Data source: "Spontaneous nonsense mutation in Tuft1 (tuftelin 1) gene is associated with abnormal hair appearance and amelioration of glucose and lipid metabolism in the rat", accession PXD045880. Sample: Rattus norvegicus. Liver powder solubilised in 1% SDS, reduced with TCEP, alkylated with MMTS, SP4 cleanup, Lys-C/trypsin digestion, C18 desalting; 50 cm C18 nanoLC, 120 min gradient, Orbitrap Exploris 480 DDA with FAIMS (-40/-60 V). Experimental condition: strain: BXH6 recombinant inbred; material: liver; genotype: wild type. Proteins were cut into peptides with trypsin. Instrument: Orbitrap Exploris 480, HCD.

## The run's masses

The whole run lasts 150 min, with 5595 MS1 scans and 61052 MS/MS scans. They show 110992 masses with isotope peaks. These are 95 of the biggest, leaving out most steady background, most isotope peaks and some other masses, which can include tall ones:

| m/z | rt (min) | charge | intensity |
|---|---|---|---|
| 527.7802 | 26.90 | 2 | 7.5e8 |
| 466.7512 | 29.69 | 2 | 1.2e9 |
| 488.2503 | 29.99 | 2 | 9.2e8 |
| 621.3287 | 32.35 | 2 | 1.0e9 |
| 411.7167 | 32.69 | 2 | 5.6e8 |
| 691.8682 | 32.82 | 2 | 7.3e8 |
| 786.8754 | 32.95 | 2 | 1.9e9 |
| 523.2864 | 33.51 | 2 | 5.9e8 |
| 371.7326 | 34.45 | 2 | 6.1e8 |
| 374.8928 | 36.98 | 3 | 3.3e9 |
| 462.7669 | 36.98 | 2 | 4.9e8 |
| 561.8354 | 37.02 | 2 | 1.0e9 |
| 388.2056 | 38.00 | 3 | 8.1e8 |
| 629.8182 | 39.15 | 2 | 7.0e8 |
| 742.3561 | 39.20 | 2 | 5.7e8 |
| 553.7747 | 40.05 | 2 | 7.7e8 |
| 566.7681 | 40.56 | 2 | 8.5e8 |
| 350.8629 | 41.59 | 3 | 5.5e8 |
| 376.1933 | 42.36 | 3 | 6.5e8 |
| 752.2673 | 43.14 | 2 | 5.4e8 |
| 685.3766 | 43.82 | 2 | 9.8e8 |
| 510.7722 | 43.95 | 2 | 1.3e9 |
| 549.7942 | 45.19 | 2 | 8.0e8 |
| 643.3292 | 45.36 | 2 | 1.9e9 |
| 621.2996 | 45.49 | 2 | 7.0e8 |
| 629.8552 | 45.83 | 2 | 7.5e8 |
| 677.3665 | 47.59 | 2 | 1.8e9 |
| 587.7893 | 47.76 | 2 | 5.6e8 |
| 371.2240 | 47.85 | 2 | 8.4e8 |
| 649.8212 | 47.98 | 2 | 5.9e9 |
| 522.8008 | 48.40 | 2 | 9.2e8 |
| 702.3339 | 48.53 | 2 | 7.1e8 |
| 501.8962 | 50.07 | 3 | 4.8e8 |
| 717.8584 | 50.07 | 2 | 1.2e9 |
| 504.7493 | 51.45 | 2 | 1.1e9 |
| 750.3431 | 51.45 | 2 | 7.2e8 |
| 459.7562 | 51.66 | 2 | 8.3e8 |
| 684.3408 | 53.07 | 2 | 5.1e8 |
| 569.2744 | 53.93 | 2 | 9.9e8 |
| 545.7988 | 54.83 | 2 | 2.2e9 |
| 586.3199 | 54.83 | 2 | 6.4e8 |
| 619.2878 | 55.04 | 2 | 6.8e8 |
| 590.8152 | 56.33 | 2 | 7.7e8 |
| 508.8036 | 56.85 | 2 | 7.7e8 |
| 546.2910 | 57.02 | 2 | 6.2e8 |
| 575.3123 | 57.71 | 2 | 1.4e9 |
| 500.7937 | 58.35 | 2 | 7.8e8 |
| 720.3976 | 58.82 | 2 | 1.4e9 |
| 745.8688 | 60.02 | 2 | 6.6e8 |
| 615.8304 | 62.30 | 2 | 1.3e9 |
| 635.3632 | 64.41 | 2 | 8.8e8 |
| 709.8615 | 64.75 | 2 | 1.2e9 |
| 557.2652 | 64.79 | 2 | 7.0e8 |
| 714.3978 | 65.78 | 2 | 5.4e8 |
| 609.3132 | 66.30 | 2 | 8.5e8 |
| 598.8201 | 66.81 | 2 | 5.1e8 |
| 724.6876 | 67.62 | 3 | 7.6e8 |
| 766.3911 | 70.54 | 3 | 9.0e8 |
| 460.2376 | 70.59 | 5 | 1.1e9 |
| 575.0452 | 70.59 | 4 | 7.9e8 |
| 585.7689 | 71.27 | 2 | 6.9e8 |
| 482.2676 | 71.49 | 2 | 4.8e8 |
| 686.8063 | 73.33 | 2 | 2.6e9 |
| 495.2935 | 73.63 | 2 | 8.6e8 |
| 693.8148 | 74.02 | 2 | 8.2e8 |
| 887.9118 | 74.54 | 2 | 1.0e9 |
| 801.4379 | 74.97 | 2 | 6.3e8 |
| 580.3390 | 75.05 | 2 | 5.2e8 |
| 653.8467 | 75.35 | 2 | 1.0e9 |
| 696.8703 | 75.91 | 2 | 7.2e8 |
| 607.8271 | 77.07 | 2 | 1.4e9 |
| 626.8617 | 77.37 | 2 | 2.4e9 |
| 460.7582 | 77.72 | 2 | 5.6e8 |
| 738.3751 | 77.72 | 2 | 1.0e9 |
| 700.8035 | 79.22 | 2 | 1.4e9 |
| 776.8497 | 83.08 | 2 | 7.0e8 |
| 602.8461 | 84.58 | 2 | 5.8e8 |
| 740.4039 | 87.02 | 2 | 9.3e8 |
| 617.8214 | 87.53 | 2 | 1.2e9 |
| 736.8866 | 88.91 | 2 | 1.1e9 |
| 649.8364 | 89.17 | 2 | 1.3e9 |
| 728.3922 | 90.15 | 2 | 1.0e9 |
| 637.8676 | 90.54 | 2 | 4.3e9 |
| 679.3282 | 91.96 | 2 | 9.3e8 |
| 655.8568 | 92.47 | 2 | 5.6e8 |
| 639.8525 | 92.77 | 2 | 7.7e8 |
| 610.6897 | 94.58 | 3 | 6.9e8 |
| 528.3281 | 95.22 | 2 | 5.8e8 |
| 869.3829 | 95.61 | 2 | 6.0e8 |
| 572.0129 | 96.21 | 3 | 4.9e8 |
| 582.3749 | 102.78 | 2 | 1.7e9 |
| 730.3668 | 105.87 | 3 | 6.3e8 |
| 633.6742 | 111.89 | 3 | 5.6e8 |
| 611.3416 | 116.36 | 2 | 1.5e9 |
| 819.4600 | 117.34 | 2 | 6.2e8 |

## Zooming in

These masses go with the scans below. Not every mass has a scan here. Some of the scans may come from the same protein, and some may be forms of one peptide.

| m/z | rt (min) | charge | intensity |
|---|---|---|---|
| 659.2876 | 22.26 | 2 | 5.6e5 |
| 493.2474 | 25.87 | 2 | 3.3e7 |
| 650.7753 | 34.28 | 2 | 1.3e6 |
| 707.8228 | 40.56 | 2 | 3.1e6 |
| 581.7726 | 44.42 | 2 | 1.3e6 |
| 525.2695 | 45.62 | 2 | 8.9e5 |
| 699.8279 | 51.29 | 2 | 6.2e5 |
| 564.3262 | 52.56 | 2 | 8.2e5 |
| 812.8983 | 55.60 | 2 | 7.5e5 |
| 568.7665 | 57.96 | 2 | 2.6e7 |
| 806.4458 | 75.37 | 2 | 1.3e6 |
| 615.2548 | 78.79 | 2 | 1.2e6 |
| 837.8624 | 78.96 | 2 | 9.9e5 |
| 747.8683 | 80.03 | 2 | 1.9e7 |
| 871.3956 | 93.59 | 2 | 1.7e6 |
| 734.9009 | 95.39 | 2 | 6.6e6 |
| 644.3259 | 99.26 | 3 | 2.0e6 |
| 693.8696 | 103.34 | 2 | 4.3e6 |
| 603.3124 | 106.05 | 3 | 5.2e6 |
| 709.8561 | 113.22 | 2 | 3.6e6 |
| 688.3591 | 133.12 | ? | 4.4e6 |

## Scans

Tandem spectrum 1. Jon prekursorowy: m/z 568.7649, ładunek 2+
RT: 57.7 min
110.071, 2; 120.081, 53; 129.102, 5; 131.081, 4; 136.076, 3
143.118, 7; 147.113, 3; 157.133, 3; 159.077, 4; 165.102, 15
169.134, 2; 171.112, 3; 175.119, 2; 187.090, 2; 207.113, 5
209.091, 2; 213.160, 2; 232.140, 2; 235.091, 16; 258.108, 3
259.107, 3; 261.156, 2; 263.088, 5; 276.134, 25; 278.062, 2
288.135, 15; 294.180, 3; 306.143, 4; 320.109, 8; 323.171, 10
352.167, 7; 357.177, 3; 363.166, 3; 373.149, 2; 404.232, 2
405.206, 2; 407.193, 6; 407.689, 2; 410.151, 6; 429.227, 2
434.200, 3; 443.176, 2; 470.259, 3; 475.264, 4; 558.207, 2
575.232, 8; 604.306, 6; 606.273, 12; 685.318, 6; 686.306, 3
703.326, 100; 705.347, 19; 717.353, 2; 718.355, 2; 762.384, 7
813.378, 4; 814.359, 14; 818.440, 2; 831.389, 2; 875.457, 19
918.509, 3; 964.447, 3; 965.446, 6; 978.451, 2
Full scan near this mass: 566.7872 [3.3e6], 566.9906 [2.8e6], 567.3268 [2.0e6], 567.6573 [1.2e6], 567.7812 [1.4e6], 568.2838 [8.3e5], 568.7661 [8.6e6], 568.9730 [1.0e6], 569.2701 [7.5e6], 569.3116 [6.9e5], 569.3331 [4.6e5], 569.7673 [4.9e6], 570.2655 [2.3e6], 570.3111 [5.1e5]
Peptide candidates: {"ASFQPPVC(mmts)NK": "almost certain"}
Protein: 3-hydroxyanthranilate 3,4-dioxygenase (Haao, P46953)
What each peak is: 147.113 [y1], 261.156 [y2], 410.151 [y3], 606.273 [y5], 703.326 [y6], 352.167 [y6^2], 831.389 [y7], 978.451 [y8], 159.077 [b2], 306.143 [b3], 434.200 [b4], 129.102 [y1-H2O], 686.306 [y6-NH3], 814.359 [y7-NH3], 407.689 [y7-NH3^2], 288.135 [b3-H2O], 131.081 [a2], 276.134 [internal FQ], 294.180 [internal PPV], 323.171 [internal QPP], 363.166 [internal SFQ], 443.176 [internal PPVC(mmts)], 120.081 [imm(F)]

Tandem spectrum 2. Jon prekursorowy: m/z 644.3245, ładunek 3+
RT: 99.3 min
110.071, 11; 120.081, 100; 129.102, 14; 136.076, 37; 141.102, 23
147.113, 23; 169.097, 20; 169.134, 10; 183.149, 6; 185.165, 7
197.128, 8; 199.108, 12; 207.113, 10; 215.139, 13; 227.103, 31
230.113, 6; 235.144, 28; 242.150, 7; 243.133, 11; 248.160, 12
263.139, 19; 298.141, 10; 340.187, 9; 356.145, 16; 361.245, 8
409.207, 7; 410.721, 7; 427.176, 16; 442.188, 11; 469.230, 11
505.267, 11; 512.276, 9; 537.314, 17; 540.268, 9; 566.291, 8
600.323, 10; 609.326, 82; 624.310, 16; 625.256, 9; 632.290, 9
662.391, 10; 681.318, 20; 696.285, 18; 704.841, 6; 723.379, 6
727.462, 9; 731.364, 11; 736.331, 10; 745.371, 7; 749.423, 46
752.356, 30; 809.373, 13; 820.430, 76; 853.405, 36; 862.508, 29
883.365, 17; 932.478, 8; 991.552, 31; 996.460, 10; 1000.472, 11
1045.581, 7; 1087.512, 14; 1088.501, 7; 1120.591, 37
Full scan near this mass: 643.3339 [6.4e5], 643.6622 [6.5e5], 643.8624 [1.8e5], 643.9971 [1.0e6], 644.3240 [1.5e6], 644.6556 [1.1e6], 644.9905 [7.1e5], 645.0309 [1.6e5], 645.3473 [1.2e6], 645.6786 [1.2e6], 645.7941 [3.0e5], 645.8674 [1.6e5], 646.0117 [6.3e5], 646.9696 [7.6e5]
Peptide candidates: {"YVLEPEISFTADNSFAK": "almost certain"}
Protein: UDP-glucose:glycoprotein glucosyltransferase 1 (Uggt1, Q9JLA3)
What each peak is: 147.113 [y1], 566.291 [y5], 681.318 [y6], 752.356 [y7], 853.405 [y8], 1000.472 [y9], 1087.512 [y10], 263.139 [b2], 505.267 [b4], 731.364 [b6], 129.102 [y1-H2O], 704.841 [y13-H2O^2], 235.144 [a2], 340.187 [internal LEP], 356.145 [internal EPE], 469.230 [internal LEPE], 120.081 [imm(F)], 136.076 [imm(Y)]

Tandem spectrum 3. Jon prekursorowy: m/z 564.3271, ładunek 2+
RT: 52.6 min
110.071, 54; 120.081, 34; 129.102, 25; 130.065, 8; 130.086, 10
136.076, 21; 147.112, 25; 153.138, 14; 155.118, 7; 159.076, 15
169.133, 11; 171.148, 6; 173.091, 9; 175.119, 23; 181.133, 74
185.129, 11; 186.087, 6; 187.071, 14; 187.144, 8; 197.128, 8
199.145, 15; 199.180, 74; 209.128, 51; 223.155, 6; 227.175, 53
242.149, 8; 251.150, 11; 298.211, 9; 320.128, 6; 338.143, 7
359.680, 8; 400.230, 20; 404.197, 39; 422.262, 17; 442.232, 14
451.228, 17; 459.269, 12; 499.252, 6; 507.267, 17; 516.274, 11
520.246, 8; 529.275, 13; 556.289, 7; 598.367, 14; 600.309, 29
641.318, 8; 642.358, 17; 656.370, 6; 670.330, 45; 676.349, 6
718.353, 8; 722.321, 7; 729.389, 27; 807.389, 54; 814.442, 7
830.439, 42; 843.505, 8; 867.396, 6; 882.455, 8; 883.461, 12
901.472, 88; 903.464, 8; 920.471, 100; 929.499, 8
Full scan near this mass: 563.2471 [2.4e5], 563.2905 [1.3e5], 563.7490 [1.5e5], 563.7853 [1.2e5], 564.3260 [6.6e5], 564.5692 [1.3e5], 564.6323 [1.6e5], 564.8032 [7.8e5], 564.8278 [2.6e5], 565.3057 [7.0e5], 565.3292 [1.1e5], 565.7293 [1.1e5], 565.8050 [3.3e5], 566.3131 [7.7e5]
Peptide candidates: {"LLATSLEPQR": "almost certain"}
Protein: Sialic acid binding Ig like lectin 1 (Siglec1, A0ABK0M248)
What each peak is: 175.119 [y1], 400.230 [y3], 529.275 [y4], 642.358 [y5], 729.389 [y6], 830.439 [y7], 901.472 [y8], 227.175 [b2], 298.211 [b3], 883.461 [y8-H2O], 442.232 [y8-H2O^2], 199.180 [a2]

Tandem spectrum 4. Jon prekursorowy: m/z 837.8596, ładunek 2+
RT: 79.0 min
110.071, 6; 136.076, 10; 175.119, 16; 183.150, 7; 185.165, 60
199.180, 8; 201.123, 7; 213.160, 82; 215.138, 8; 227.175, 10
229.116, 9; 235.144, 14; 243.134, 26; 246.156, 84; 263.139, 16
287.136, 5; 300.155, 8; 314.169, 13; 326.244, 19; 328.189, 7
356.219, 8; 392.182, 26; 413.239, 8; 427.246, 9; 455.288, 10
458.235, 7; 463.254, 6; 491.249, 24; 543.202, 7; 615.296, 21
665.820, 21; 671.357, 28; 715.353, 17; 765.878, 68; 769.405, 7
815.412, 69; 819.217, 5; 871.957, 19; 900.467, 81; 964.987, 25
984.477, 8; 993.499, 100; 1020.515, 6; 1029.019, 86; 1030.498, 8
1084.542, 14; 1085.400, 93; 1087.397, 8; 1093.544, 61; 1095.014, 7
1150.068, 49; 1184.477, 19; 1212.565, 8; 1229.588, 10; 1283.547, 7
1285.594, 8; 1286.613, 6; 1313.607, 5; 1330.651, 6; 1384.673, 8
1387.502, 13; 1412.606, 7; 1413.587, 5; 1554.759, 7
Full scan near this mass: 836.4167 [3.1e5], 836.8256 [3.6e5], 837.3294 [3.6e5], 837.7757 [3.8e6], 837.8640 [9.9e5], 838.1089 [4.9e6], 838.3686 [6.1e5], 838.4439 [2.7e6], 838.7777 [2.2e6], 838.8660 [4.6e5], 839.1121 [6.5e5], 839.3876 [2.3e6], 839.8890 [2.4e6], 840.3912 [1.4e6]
Peptide candidates: {"YVEVVPC(mmts)STEEMSR": "highly likely"}
Protein: Epithelial splicing regulatory protein 2 (Esrp2, B2RYJ8)
What each peak is: 175.119 [y1], 1085.400 [y9], 543.202 [y9^2], 1184.477 [y10], 1283.547 [y11], 1412.606 [y12], 263.139 [b2], 392.182 [b3], 491.249 [b4], 1413.587 [b12], 235.144 [a2], 463.254 [a4], 136.076 [imm(Y)]

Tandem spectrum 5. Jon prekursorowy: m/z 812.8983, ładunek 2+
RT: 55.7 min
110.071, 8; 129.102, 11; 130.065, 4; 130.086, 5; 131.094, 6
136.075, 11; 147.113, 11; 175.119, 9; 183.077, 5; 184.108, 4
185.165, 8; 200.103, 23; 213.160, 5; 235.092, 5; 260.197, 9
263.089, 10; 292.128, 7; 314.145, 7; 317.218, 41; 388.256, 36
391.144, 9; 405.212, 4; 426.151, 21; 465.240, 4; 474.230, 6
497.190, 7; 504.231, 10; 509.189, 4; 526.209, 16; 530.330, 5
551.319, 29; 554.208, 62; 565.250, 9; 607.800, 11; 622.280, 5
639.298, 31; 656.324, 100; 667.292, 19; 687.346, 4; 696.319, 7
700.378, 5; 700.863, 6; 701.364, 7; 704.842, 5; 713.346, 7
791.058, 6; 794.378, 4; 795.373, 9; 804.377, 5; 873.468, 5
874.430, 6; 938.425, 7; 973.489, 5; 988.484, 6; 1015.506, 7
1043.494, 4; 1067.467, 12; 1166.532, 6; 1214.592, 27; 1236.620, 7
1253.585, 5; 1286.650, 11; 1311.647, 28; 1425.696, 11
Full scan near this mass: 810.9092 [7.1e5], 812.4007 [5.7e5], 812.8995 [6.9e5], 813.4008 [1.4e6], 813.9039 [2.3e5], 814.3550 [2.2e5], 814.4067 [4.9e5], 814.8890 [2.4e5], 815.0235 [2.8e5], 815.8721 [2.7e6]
Peptide candidates: {"AQNPPEDDEVLIER": "almost certain"}
Protein: E3 ubiquitin-protein ligase TRIM56 (Trim56, A6J044)
What each peak is: 175.119 [y1], 530.330 [y4], 873.468 [y7], 988.484 [y8], 1214.592 [y10], 607.800 [y10^2], 1311.647 [y11], 656.324 [y11^2], 1425.696 [y12], 713.346 [y12^2], 200.103 [b2], 314.145 [b3], 704.842 [y12-NH3^2], 183.077 [b2-NH3], 804.377 [precursor-NH3^2], 554.208 [internal PPEDD]

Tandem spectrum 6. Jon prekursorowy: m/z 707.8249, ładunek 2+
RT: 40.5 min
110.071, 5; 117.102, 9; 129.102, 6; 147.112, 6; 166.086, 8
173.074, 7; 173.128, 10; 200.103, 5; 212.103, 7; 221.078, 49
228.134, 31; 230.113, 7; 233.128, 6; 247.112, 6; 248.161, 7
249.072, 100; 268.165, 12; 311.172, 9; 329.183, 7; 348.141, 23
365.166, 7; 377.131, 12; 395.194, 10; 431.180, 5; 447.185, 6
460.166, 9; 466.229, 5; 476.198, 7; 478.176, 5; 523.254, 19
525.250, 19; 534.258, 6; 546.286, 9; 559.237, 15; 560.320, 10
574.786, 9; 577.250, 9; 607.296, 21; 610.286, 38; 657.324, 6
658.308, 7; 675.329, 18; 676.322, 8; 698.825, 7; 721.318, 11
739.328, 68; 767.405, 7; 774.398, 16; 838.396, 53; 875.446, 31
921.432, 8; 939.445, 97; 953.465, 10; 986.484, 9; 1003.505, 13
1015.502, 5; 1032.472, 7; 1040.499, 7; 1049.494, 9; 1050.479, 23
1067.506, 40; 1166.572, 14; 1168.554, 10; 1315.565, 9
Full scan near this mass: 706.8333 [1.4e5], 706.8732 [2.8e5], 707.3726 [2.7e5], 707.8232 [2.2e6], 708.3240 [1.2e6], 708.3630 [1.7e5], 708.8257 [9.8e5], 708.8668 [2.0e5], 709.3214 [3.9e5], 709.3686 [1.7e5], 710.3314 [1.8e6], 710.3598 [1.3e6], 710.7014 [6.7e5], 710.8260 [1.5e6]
Peptide candidates: {"VC(mmts)VQTVESGAM(ox)TK": "almost certain"}
Protein: Isocitrate dehydrogenase [NADP], mitochondrial (Idh2, P56574)
What each peak is: 147.112 [y1], 248.161 [y2], 395.194 [y3], 466.229 [y4], 523.254 [y5], 610.286 [y6], 739.328 [y7], 838.396 [y8], 939.445 [y9], 1067.506 [y10], 534.258 [y10^2], 1166.572 [y11], 1315.565 [y12], 249.072 [b2], 348.141 [b3], 476.198 [b4], 577.250 [b5], 676.322 [b6], 129.102 [y1-H2O], 546.286 [y6-CH4SO], 675.329 [y7-CH4SO], 721.318 [y7-H2O], 774.398 [y8-CH4SO], 875.446 [y9-CH4SO], 921.432 [y9-H2O], 1003.505 [y10-CH4SO], 1049.494 [y10-H2O], 1050.479 [y10-NH3], 525.250 [y10-H2O^2], 574.786 [y11-H2O^2], 559.237 [b5-H2O], 658.308 [b6-H2O], 221.078 [a2], 698.825 [precursor-H2O^2], 212.103 [internal QT-H2O], 228.134 [internal VQ], 230.113 [internal QT], 311.172 [internal VQT-H2O], 329.183 [internal VQT], 377.131 [internal C(mmts)VQ], 478.176 [internal C(mmts)VQT]

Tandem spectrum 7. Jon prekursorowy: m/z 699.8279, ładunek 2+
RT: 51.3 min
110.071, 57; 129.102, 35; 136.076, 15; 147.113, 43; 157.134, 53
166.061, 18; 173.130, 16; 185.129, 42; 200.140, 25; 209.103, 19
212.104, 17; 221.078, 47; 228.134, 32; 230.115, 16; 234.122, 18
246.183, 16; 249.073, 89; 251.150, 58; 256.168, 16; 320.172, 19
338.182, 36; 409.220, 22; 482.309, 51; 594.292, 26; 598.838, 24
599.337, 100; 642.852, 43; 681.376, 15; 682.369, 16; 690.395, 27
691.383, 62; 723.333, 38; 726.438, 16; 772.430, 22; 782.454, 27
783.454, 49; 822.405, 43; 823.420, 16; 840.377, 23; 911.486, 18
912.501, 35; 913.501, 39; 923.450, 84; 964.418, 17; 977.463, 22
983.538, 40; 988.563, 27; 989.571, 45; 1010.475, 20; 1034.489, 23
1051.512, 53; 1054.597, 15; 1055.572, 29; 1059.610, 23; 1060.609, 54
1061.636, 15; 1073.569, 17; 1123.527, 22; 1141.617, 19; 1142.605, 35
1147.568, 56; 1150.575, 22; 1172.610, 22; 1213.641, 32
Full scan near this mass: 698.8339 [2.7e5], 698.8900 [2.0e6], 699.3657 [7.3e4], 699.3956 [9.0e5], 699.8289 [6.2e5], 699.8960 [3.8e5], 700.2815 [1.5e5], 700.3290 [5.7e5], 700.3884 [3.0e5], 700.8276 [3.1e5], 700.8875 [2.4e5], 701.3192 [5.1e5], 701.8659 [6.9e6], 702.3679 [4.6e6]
Compared with scan 6, this peptide measures about 15.99 Da lighter. The peaks in common include that scan's b2 and y1. Moved by the same mass: scan 6's y6 to 594.292, y7 to 723.333, y8 to 822.405, y9 to 923.450, y10 to 1051.512.
Peptide candidates: {"VC(mmts)VQTVESGAMTK": "almost certain"}
Protein: Isocitrate dehydrogenase [NADP], mitochondrial (Idh2, P56574)
What each peak is: 147.113 [y1], 594.292 [y6], 723.333 [y7], 822.405 [y8], 923.450 [y9], 1051.512 [y10], 1150.575 [y11], 249.073 [b2], 129.102 [y1-H2O], 1034.489 [y10-NH3], 221.078 [a2]

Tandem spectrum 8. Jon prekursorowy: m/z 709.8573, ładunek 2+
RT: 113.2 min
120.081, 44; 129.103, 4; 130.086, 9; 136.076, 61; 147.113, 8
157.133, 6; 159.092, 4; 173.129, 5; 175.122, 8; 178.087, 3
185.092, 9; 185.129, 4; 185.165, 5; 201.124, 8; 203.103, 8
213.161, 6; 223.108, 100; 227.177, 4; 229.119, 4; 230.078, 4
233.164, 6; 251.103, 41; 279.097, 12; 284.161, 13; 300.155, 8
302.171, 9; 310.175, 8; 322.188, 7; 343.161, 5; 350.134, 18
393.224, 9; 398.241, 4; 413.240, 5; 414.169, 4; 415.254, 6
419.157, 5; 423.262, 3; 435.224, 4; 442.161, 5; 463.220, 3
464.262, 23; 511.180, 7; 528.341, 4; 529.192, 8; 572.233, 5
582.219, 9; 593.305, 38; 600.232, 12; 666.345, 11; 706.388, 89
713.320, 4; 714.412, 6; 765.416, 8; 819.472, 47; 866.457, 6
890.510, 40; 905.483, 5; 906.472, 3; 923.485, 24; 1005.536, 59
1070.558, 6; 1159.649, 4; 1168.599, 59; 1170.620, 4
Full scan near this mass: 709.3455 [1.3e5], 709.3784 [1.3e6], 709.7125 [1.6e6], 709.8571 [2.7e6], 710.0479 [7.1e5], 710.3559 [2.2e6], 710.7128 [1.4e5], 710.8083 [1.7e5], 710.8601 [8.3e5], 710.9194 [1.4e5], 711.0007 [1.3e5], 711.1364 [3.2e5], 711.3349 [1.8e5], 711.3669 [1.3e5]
Peptide candidates: {"SYYDAILEAAFR": "almost certain"}
Protein: UDP-glucose:glycoprotein glucosyltransferase 1 (Uggt1, Q9JLA3)
What each peak is: 322.188 [y2], 393.224 [y3], 464.262 [y4], 593.305 [y5], 706.388 [y6], 819.472 [y7], 890.510 [y8], 1005.536 [y9], 1168.599 [y10], 251.103 [b2], 414.169 [b3], 529.192 [b4], 600.232 [b5], 713.320 [b6], 511.180 [b4-H2O], 582.219 [b5-H2O], 223.108 [a2], 572.233 [a5], 157.133 [internal AI-CO], 185.129 [internal AI], 227.177 [internal IL], 279.097 [internal YD], 300.155 [internal DAI], 350.134 [internal YDA], 413.240 [internal DAIL], 442.161 [internal YYD], 463.220 [internal YDAI], 120.081 [imm(F)], 136.076 [imm(Y)]
Looks chimeric with: TTVLLADINDFGTVNEIYK, charge 3, m/z 709.38; its peaks: 147.113 [y1], 203.103 [b2], 302.171 [b3], 310.175 [y2], 415.254 [b4], 423.262 [y3], 528.341 [b5], 666.345 [y5], 765.416 [y6], 866.457 [y7], 923.485 [y8], 1070.558 [y9]

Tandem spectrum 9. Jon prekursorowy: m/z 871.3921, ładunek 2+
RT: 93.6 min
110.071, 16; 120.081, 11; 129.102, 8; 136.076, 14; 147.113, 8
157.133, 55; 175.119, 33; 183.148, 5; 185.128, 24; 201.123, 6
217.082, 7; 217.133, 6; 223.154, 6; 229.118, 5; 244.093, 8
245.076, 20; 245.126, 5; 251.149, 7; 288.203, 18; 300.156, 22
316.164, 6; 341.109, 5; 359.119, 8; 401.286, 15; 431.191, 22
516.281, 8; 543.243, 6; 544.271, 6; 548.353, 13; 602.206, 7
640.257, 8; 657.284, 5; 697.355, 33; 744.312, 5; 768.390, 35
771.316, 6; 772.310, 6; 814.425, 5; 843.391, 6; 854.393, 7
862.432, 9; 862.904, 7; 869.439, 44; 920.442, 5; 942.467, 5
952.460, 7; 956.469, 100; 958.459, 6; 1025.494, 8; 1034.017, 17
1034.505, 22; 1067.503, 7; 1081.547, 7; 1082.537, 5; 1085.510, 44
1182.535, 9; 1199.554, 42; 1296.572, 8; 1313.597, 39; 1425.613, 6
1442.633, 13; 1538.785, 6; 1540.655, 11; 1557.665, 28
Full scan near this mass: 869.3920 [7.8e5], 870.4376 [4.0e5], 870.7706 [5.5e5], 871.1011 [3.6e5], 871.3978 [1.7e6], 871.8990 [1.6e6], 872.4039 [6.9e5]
Peptide candidates: {"AIDENNESTAC(mmts)FLIR": "highly likely"}
Protein: Ankyrin repeat and FYVE domain containing 1 (Ankfy1, A0A8I5Y6Q8)
What each peak is: 175.119 [y1], 288.203 [y2], 401.286 [y3], 548.353 [y4], 697.355 [y5], 768.390 [y6], 869.439 [y7], 956.469 [y8], 1085.510 [y9], 1199.554 [y10], 1313.597 [y11], 1442.633 [y12], 1557.665 [y13], 185.128 [b2], 300.156 [b3], 543.243 [b5], 657.284 [b6], 1067.503 [y9-H2O], 1182.535 [y10-NH3], 1296.572 [y11-NH3], 1425.613 [y12-NH3], 640.257 [b6-NH3], 157.133 [a2], 201.123 [internal ID-CO], 217.082 [internal ES], 229.118 [internal ID], 244.093 [internal EN], 245.076 [internal DE], 341.109 [internal DEN-H2O], 359.119 [internal DEN], 120.081 [imm(F)]

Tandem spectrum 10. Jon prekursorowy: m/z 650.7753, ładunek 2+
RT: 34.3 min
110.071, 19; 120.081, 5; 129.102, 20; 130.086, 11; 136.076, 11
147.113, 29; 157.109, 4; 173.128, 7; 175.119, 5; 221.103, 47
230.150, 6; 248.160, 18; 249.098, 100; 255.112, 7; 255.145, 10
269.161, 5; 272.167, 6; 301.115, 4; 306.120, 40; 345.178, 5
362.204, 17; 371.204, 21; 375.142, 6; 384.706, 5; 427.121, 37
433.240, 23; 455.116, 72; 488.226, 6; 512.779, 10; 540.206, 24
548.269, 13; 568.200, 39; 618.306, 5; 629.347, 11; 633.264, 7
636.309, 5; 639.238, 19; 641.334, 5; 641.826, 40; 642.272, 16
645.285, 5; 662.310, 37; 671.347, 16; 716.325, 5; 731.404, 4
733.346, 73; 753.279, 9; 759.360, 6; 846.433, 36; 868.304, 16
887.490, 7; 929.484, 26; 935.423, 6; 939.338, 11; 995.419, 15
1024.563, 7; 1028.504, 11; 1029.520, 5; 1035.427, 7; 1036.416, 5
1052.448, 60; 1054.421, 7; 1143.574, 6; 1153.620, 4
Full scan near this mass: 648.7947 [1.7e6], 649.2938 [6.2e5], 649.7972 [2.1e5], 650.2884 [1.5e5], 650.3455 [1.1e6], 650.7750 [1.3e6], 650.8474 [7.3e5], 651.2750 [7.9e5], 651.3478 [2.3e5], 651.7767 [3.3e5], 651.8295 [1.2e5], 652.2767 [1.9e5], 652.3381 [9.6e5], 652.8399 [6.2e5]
Peptide candidates: {"(pyro)-QHGC(mmts)LANDANTK": "almost certain"}
Protein: ADP-ribosylation factor GTPase-activating protein 2 (Arfgap2, Q3MID3)
What each peak is: 147.113 [y1], 248.160 [y2], 362.204 [y3], 433.240 [y4], 548.269 [y5], 662.310 [y6], 733.346 [y7], 846.433 [y8], 995.419 [y9], 1052.448 [y10], 249.098 [b2], 306.120 [b3], 455.116 [b4], 568.200 [b5], 639.238 [b6], 753.279 [b7], 868.304 [b8], 939.338 [b9], 129.102 [y1-H2O], 130.086 [y1-NH3], 230.150 [y2-H2O], 345.178 [y3-NH3], 645.285 [y6-NH3], 716.325 [y7-NH3], 1035.427 [y10-NH3], 221.103 [a2], 427.121 [a4], 540.206 [a5], 301.115 [internal AND], 110.071 [imm(H)]

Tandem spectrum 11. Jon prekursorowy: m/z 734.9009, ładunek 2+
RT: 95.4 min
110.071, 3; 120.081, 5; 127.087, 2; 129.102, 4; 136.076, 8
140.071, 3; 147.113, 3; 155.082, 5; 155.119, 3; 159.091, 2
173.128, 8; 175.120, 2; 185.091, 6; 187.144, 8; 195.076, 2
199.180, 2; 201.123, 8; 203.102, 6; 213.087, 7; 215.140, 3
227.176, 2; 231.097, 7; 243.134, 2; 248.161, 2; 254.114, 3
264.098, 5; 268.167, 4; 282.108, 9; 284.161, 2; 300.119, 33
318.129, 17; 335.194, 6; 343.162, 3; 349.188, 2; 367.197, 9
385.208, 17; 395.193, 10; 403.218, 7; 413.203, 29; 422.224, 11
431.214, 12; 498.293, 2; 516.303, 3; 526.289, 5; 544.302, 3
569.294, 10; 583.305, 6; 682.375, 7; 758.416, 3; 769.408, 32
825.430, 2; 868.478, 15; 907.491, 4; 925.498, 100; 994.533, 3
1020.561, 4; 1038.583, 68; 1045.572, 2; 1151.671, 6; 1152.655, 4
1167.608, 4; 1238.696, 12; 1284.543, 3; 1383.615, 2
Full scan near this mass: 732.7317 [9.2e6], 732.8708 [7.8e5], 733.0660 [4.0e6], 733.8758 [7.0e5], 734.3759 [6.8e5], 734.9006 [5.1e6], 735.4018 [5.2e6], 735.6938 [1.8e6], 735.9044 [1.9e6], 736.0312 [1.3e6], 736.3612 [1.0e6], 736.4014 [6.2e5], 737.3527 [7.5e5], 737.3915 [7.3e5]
Peptide candidates: {"ETSIIGVSLFSSTK": "almost certain"}
Protein: Quinone oxidoreductase (Cryz, Q6AYT0)
What each peak is: 147.113 [y1], 248.161 [y2], 335.194 [y3], 422.224 [y4], 569.294 [y5], 682.375 [y6], 769.408 [y7], 385.208 [y7^2], 868.478 [y8], 925.498 [y9], 1038.583 [y10], 1151.671 [y11], 1238.696 [y12], 231.097 [b2], 318.129 [b3], 431.214 [b4], 544.302 [b5], 129.102 [y1-H2O], 907.491 [y9-H2O], 1020.561 [y10-H2O], 213.087 [b2-H2O], 300.119 [b3-H2O], 413.203 [b4-H2O], 526.289 [b5-H2O], 583.305 [b6-H2O], 203.102 [a2], 403.218 [a4], 516.303 [a5], 173.128 [internal SI-CO], 199.180 [internal II-CO], 201.123 [internal SI], 227.176 [internal II], 120.081 [imm(F)]

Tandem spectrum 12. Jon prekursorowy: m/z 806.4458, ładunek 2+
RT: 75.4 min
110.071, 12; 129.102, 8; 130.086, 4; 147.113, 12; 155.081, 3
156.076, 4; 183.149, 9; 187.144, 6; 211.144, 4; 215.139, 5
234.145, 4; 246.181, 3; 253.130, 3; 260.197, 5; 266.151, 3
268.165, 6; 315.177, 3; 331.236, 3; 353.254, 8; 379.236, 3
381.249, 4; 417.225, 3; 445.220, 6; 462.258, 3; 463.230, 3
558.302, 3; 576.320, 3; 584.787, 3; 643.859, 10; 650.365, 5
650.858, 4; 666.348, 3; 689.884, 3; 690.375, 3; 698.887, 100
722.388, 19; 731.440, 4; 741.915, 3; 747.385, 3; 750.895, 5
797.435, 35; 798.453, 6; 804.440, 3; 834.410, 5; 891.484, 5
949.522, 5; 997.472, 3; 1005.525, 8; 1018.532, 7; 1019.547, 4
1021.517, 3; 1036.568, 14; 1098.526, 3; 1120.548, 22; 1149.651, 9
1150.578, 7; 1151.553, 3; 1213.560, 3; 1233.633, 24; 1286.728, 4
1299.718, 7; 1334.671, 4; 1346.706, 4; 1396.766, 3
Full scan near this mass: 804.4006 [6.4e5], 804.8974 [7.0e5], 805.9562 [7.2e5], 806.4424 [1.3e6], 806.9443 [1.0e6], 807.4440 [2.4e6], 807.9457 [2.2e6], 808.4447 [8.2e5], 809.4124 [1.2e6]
Peptide candidates: {"EPVHLSGYGVELAIK": "almost certain"}
Protein: UDP-glucose:glycoprotein glucosyltransferase 1 (Uggt1, Q9JLA3)
What each peak is: 147.113 [y1], 260.197 [y2], 331.236 [y3], 1036.568 [y10], 1149.651 [y11], 643.859 [y12^2], 741.915 [y14^2], 463.230 [b4], 576.320 [b5], 584.787 [b11^2], 129.102 [y1-H2O], 130.086 [y1-NH3], 1019.547 [y10-NH3], 445.220 [b4-H2O], 558.302 [b5-H2O], 1021.517 [b10-H2O], 1334.671 [b13-H2O], 797.435 [precursor-H2O^2], 110.071 [imm(H)]

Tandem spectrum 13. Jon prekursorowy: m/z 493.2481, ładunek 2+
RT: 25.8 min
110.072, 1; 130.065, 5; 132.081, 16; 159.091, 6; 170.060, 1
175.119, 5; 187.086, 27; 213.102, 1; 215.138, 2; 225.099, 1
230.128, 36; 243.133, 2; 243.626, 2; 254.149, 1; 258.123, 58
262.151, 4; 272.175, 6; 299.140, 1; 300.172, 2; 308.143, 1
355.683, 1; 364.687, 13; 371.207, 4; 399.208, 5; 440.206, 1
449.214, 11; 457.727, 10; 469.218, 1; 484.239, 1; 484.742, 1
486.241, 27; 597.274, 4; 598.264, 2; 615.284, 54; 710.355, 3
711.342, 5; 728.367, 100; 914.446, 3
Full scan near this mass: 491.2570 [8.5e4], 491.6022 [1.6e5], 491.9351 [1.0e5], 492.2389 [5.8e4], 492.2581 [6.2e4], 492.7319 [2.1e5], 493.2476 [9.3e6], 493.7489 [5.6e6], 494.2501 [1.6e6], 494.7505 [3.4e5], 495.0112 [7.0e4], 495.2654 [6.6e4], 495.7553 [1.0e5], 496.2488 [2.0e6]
Peptide candidates: {"AWLESHSR": "almost certain"}
Protein: 3-hydroxyanthranilate 3,4-dioxygenase (Haao, P46953)
What each peak is: 175.119 [y1], 262.151 [y2], 399.208 [y3], 486.241 [y4], 243.626 [y4^2], 615.284 [y5], 308.143 [y5^2], 728.367 [y6], 364.687 [y6^2], 914.446 [y7], 457.727 [y7^2], 258.123 [b2], 371.207 [b3], 469.218 [y4-NH3], 597.274 [y5-H2O], 299.140 [y5-H2O^2], 710.355 [y6-H2O], 711.342 [y6-NH3], 355.683 [y6-H2O^2], 449.214 [y7-NH3^2], 230.128 [a2], 484.239 [precursor-H2O^2], 215.138 [internal LE-CO], 225.099 [internal SH], 243.133 [internal LE], 272.175 [internal WL-CO], 300.172 [internal WL], 110.072 [imm(H)], 159.091 [imm(W)], 484.742 [precursor-H2O^2+i]

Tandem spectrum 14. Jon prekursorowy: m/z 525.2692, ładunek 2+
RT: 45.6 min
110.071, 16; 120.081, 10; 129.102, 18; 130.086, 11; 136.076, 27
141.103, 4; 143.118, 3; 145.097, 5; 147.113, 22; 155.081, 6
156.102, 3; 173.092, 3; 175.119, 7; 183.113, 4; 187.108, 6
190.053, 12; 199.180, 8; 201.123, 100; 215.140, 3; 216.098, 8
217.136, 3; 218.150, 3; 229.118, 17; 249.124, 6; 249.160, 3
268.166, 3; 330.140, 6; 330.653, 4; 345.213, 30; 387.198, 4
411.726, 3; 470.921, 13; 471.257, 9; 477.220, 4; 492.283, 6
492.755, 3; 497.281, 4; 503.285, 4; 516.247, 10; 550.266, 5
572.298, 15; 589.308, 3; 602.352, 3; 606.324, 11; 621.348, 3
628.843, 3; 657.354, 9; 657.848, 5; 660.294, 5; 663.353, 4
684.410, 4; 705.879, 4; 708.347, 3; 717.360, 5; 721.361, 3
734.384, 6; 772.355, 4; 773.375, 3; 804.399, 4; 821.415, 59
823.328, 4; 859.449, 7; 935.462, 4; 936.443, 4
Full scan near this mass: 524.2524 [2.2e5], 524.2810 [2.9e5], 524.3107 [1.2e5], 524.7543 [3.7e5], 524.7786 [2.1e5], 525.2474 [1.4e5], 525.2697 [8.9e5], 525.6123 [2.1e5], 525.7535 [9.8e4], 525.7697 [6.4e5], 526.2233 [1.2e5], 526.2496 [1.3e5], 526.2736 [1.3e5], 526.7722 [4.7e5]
Peptide candidates: {"DISQNFPTK": "almost certain"}
Protein: UDP-glucose:glycoprotein glucosyltransferase 1 (Uggt1, Q9JLA3)
What each peak is: 147.113 [y1], 345.213 [y3], 492.283 [y4], 606.324 [y5], 734.384 [y6], 821.415 [y7], 229.118 [b2], 129.102 [y1-H2O], 130.086 [y1-NH3], 717.360 [y6-NH3], 201.123 [a2], 216.098 [internal SQ], 330.140 [internal SQN], 120.081 [imm(F)]

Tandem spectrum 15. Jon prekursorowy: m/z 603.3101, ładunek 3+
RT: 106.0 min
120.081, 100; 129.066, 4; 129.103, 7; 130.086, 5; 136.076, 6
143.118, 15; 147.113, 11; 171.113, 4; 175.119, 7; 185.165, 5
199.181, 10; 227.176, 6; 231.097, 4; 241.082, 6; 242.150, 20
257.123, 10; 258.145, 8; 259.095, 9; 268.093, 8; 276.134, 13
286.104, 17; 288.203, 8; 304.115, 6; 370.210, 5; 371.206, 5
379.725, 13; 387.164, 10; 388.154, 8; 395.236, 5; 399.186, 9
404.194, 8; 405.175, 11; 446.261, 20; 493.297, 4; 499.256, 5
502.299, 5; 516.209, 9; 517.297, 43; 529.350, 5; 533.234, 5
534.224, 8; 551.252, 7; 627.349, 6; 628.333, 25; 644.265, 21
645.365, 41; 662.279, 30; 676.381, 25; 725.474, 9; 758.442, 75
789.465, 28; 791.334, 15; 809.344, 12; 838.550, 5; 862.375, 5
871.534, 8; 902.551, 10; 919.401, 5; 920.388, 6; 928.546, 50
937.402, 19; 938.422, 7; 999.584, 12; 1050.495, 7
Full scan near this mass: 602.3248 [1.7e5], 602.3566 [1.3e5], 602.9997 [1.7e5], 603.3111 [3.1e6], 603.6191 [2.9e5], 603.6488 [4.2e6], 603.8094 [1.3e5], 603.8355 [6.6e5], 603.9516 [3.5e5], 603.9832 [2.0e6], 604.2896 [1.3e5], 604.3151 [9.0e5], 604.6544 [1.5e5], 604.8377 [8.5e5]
Peptide candidates: {"EEFQQFAGILQAGIEK": "almost certain"}
Protein: Quinone oxidoreductase (Cryz, Q6AYT0)
What each peak is: 147.113 [y1], 446.261 [y4], 517.297 [y5], 645.365 [y6], 758.442 [y7], 379.725 [y7^2], 871.534 [y8], 928.546 [y9], 999.584 [y10], 259.095 [b2], 534.224 [b4], 662.279 [b5], 809.344 [b6], 937.402 [b8], 1050.495 [b9], 129.103 [y1-H2O], 130.086 [y1-NH3], 258.145 [y2-H2O], 627.349 [y6-H2O], 628.333 [y6-NH3], 371.206 [y7-NH3^2], 241.082 [b2-H2O], 388.154 [b3-H2O], 516.209 [b4-H2O], 644.265 [b5-H2O], 791.334 [b6-H2O], 862.375 [b7-H2O], 919.401 [b8-H2O], 920.388 [b8-NH3], 231.097 [a2], 129.066 [internal AG], 143.118 [internal GI-CO], 171.113 [internal GI], 199.181 [internal IL-CO], 227.176 [internal IL], 242.150 [internal LQ], 257.123 [internal QQ], 276.134 [internal FQ], 370.210 [internal LQAG], 387.164 [internal EFQ-H2O], 404.194 [internal FQQ], 405.175 [internal EFQ], 533.234 [internal EFQQ], 120.081 [imm(F)]

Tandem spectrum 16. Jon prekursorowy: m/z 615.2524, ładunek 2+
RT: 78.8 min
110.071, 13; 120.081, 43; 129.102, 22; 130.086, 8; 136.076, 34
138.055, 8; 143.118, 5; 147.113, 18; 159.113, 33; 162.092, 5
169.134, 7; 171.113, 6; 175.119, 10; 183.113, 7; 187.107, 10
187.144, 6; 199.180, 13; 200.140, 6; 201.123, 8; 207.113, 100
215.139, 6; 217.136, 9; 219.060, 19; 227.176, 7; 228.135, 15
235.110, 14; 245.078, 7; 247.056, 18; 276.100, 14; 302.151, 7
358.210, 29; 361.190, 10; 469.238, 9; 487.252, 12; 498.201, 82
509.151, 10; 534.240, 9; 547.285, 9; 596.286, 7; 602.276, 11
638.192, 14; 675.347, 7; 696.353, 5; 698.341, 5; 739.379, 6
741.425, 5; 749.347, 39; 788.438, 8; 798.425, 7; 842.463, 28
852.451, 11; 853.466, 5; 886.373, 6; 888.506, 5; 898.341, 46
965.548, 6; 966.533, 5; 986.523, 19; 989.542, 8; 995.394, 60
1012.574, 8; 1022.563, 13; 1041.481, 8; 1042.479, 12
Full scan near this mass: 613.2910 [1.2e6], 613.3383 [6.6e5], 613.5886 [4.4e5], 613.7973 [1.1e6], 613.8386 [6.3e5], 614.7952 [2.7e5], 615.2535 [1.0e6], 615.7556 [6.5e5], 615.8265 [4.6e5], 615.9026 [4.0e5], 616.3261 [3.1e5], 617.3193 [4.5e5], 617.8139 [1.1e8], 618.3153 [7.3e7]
Peptide candidates: {"SFPC(mmts)FDEPNK": "almost certain"}
Protein: Glutamyl aminopeptidase (Enpep, P50123)
What each peak is: 147.113 [y1], 358.210 [y3], 487.252 [y4], 602.276 [y5], 749.347 [y6], 898.341 [y7], 995.394 [y8], 498.201 [y8^2], 235.110 [b2], 129.102 [y1-H2O], 130.086 [y1-NH3], 469.238 [y4-H2O], 207.113 [a2], 219.060 [internal PC(mmts)-CO], 245.078 [internal DE], 247.056 [internal PC(mmts)], 509.151 [internal PC(mmts)FD], 638.192 [internal PC(mmts)FDE], 120.081 [imm(F)]

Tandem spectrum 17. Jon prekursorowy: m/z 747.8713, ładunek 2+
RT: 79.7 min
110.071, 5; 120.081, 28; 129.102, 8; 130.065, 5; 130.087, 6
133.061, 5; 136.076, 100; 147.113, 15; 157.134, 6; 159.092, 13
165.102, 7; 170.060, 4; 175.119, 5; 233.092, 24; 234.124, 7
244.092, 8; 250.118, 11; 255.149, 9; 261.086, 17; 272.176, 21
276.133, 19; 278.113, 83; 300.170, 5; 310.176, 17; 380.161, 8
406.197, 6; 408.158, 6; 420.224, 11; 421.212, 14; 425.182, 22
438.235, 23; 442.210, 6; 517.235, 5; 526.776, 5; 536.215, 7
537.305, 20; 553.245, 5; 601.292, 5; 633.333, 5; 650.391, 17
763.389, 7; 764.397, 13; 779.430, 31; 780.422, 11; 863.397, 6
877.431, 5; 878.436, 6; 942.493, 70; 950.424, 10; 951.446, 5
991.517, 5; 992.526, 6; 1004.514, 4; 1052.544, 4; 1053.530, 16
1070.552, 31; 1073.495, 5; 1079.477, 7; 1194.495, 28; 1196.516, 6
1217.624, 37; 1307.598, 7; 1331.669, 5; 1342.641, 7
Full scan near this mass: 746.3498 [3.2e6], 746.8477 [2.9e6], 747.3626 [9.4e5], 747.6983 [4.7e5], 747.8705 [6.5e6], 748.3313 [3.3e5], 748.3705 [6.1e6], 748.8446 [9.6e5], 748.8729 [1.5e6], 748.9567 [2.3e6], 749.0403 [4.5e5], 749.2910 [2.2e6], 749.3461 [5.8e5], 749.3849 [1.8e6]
Peptide candidates: {"YNFQYELVQYK": "almost certain"}
Protein: UDP-glucose:glycoprotein glucosyltransferase 1 (Uggt1, Q9JLA3)
What each peak is: 147.113 [y1], 310.176 [y2], 438.235 [y3], 537.305 [y4], 650.391 [y5], 779.430 [y6], 942.493 [y7], 1070.552 [y8], 1217.624 [y9], 1331.669 [y10], 278.113 [b2], 425.182 [b3], 553.245 [b4], 129.102 [y1-H2O], 130.087 [y1-NH3], 420.224 [y3-H2O], 421.212 [y3-NH3], 1052.544 [y8-H2O], 1053.530 [y8-NH3], 526.776 [y8-H2O^2], 261.086 [b2-NH3], 408.158 [b3-NH3], 536.215 [b4-NH3], 250.118 [a2], 276.133 [internal FQ], 406.197 [internal YEL], 120.081 [imm(F)], 136.076 [imm(Y)]

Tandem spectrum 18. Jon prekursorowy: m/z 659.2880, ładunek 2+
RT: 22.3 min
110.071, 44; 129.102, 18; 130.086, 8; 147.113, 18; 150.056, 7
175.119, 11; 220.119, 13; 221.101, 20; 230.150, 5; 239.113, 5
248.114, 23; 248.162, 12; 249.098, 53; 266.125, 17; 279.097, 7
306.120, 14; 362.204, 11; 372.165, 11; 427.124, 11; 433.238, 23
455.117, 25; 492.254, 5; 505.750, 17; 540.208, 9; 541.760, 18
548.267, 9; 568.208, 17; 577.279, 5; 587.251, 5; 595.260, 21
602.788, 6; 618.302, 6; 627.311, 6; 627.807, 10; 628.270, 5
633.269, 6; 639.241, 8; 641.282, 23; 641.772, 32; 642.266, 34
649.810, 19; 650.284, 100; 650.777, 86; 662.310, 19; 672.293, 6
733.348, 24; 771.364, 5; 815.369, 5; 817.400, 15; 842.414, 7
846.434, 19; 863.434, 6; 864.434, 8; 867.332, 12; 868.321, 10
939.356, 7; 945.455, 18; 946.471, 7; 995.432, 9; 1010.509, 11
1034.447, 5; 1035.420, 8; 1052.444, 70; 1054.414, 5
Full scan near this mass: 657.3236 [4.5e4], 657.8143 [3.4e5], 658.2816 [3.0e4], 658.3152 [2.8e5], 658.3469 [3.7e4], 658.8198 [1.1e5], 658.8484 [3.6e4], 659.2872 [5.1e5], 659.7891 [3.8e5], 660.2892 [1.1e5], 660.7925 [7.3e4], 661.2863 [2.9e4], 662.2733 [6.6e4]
Relative to scan 10, this peptide measures about 17.03 Da heavier. Shared peaks include scan 10's y3, y4, y5, y6, y7, y8, y9 and y10. Shifted by that mass: that scan's b2 to 266.125.
Peptide candidates: {"QHGC(mmts)LANDANTK": "almost certain"}
Protein: ADP-ribosylation factor GTPase-activating protein 2 (Arfgap2, Q3MID3)
What each peak is: 147.113 [y1], 248.162 [y2], 362.204 [y3], 433.238 [y4], 548.267 [y5], 662.310 [y6], 733.348 [y7], 846.434 [y8], 995.432 [y9], 1052.444 [y10], 595.260 [y11^2], 266.125 [b2], 129.102 [y1-H2O], 130.086 [y1-NH3], 230.150 [y2-H2O], 1034.447 [y10-H2O], 1035.420 [y10-NH3], 248.114 [b2-H2O], 249.098 [b2-NH3], 306.120 [b3-NH3], 455.117 [b4-NH3], 568.208 [b5-NH3], 639.241 [b6-NH3], 867.332 [b8-H2O], 939.356 [b9-NH3], 650.284 [precursor-H2O^2], 650.777 [precursor-NH3^2], 110.071 [imm(H)]

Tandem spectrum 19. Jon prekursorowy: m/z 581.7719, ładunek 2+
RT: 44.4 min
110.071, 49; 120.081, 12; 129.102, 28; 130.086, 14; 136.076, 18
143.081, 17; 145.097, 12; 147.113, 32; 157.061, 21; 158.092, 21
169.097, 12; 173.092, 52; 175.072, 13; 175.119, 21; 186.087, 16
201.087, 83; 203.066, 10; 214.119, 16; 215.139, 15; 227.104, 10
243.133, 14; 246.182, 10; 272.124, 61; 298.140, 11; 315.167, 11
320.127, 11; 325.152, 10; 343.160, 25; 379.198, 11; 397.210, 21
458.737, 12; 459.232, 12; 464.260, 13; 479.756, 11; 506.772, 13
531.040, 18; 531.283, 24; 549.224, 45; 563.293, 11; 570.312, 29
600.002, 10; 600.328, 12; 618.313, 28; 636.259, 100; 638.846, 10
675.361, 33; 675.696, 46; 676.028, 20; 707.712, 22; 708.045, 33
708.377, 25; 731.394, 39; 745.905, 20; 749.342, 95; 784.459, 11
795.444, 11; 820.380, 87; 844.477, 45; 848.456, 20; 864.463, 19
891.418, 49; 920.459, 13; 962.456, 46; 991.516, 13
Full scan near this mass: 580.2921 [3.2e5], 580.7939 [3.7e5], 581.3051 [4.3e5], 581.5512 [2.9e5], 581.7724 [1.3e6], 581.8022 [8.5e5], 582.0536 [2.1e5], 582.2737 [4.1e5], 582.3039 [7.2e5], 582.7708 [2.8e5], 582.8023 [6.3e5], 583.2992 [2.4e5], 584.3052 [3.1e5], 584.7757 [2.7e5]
Peptide candidates: {"AEAAALSPQC(mmts)R": "almost certain"}
Protein: Epithelial splicing regulatory protein 2 (Esrp2, B2RYJ8)
What each peak is: 175.119 [y1], 549.224 [y4], 636.259 [y5], 749.342 [y6], 820.380 [y7], 891.418 [y8], 962.456 [y9], 201.087 [b2], 272.124 [b3], 343.160 [b4], 158.092 [y1-NH3], 325.152 [b4-H2O], 173.092 [a2], 315.167 [a4], 143.081 [internal AA], 214.119 [internal AAA]
Looks chimeric with: ATM(ox)LIENVEK, charge 2, m/z 582.30; its peaks: 147.113 [y1], 320.127 [b3], 618.313 [y5], 731.394 [y6], 844.477 [y7], 991.516 [y8]

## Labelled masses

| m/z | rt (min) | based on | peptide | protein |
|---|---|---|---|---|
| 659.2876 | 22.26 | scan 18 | QHGC(mmts)LANDANTK | Arfgap2 |
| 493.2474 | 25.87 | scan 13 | AWLESHSR | Haao |
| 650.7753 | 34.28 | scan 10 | (pyro)-QHGC(mmts)LANDANTK | Arfgap2 |
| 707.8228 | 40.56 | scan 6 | VC(mmts)VQTVESGAM(ox)TK | Idh2 |
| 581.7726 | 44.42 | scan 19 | AEAAALSPQC(mmts)R | Esrp2 |
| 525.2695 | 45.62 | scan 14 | DISQNFPTK | Uggt1 |
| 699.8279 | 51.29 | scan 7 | VC(mmts)VQTVESGAMTK | Idh2 |
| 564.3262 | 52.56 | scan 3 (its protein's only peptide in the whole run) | LLATSLEPQR | Siglec1 (rests on one peptide) |
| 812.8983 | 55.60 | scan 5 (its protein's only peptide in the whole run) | AQNPPEDDEVLIER | Trim56 (rests on one peptide) |
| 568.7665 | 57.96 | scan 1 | ASFQPPVC(mmts)NK | Haao |
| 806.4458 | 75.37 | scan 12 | EPVHLSGYGVELAIK | Uggt1 |
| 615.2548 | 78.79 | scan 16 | SFPC(mmts)FDEPNK | Enpep |
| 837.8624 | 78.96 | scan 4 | YVEVVPC(mmts)STEEMSR | Esrp2 |
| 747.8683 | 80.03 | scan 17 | YNFQYELVQYK | Uggt1 |
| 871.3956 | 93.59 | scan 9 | AIDENNESTAC(mmts)FLIR | Ankfy1 |
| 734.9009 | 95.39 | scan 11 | ETSIIGVSLFSSTK | Cryz |
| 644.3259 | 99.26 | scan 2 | YVLEPEISFTADNSFAK | Uggt1 |
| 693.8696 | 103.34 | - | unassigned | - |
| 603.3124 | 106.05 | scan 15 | EEFQQFAGILQAGIEK | Cryz |
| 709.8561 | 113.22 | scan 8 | SYYDAILEAAFR | Uggt1 |
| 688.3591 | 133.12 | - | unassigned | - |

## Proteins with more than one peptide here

- Scans 1 and 13: 2 peptides of 3-hydroxyanthranilate 3,4-dioxygenase (Haao, P46953). These scans cover residues 16-25 and 185-192 of its 286 residues.
- Scans 2, 8, 12, 14 and 17: 5 peptides of UDP-glucose:glycoprotein glucosyltransferase 1 (Uggt1, Q9JLA3). These scans cover residues 97-108, 237-251, 348-356, 1039-1055 and 1310-1320 of its 1551 residues.
- Scans 4 and 19: 2 peptides of Epithelial splicing regulatory protein 2 (Esrp2, B2RYJ8). These scans cover residues 77-87 and 536-549 of its 716 residues.
- Scans 11 and 15: 2 peptides of Quinone oxidoreductase (Cryz, Q6AYT0). These scans cover residues 263-292 of its 329 residues.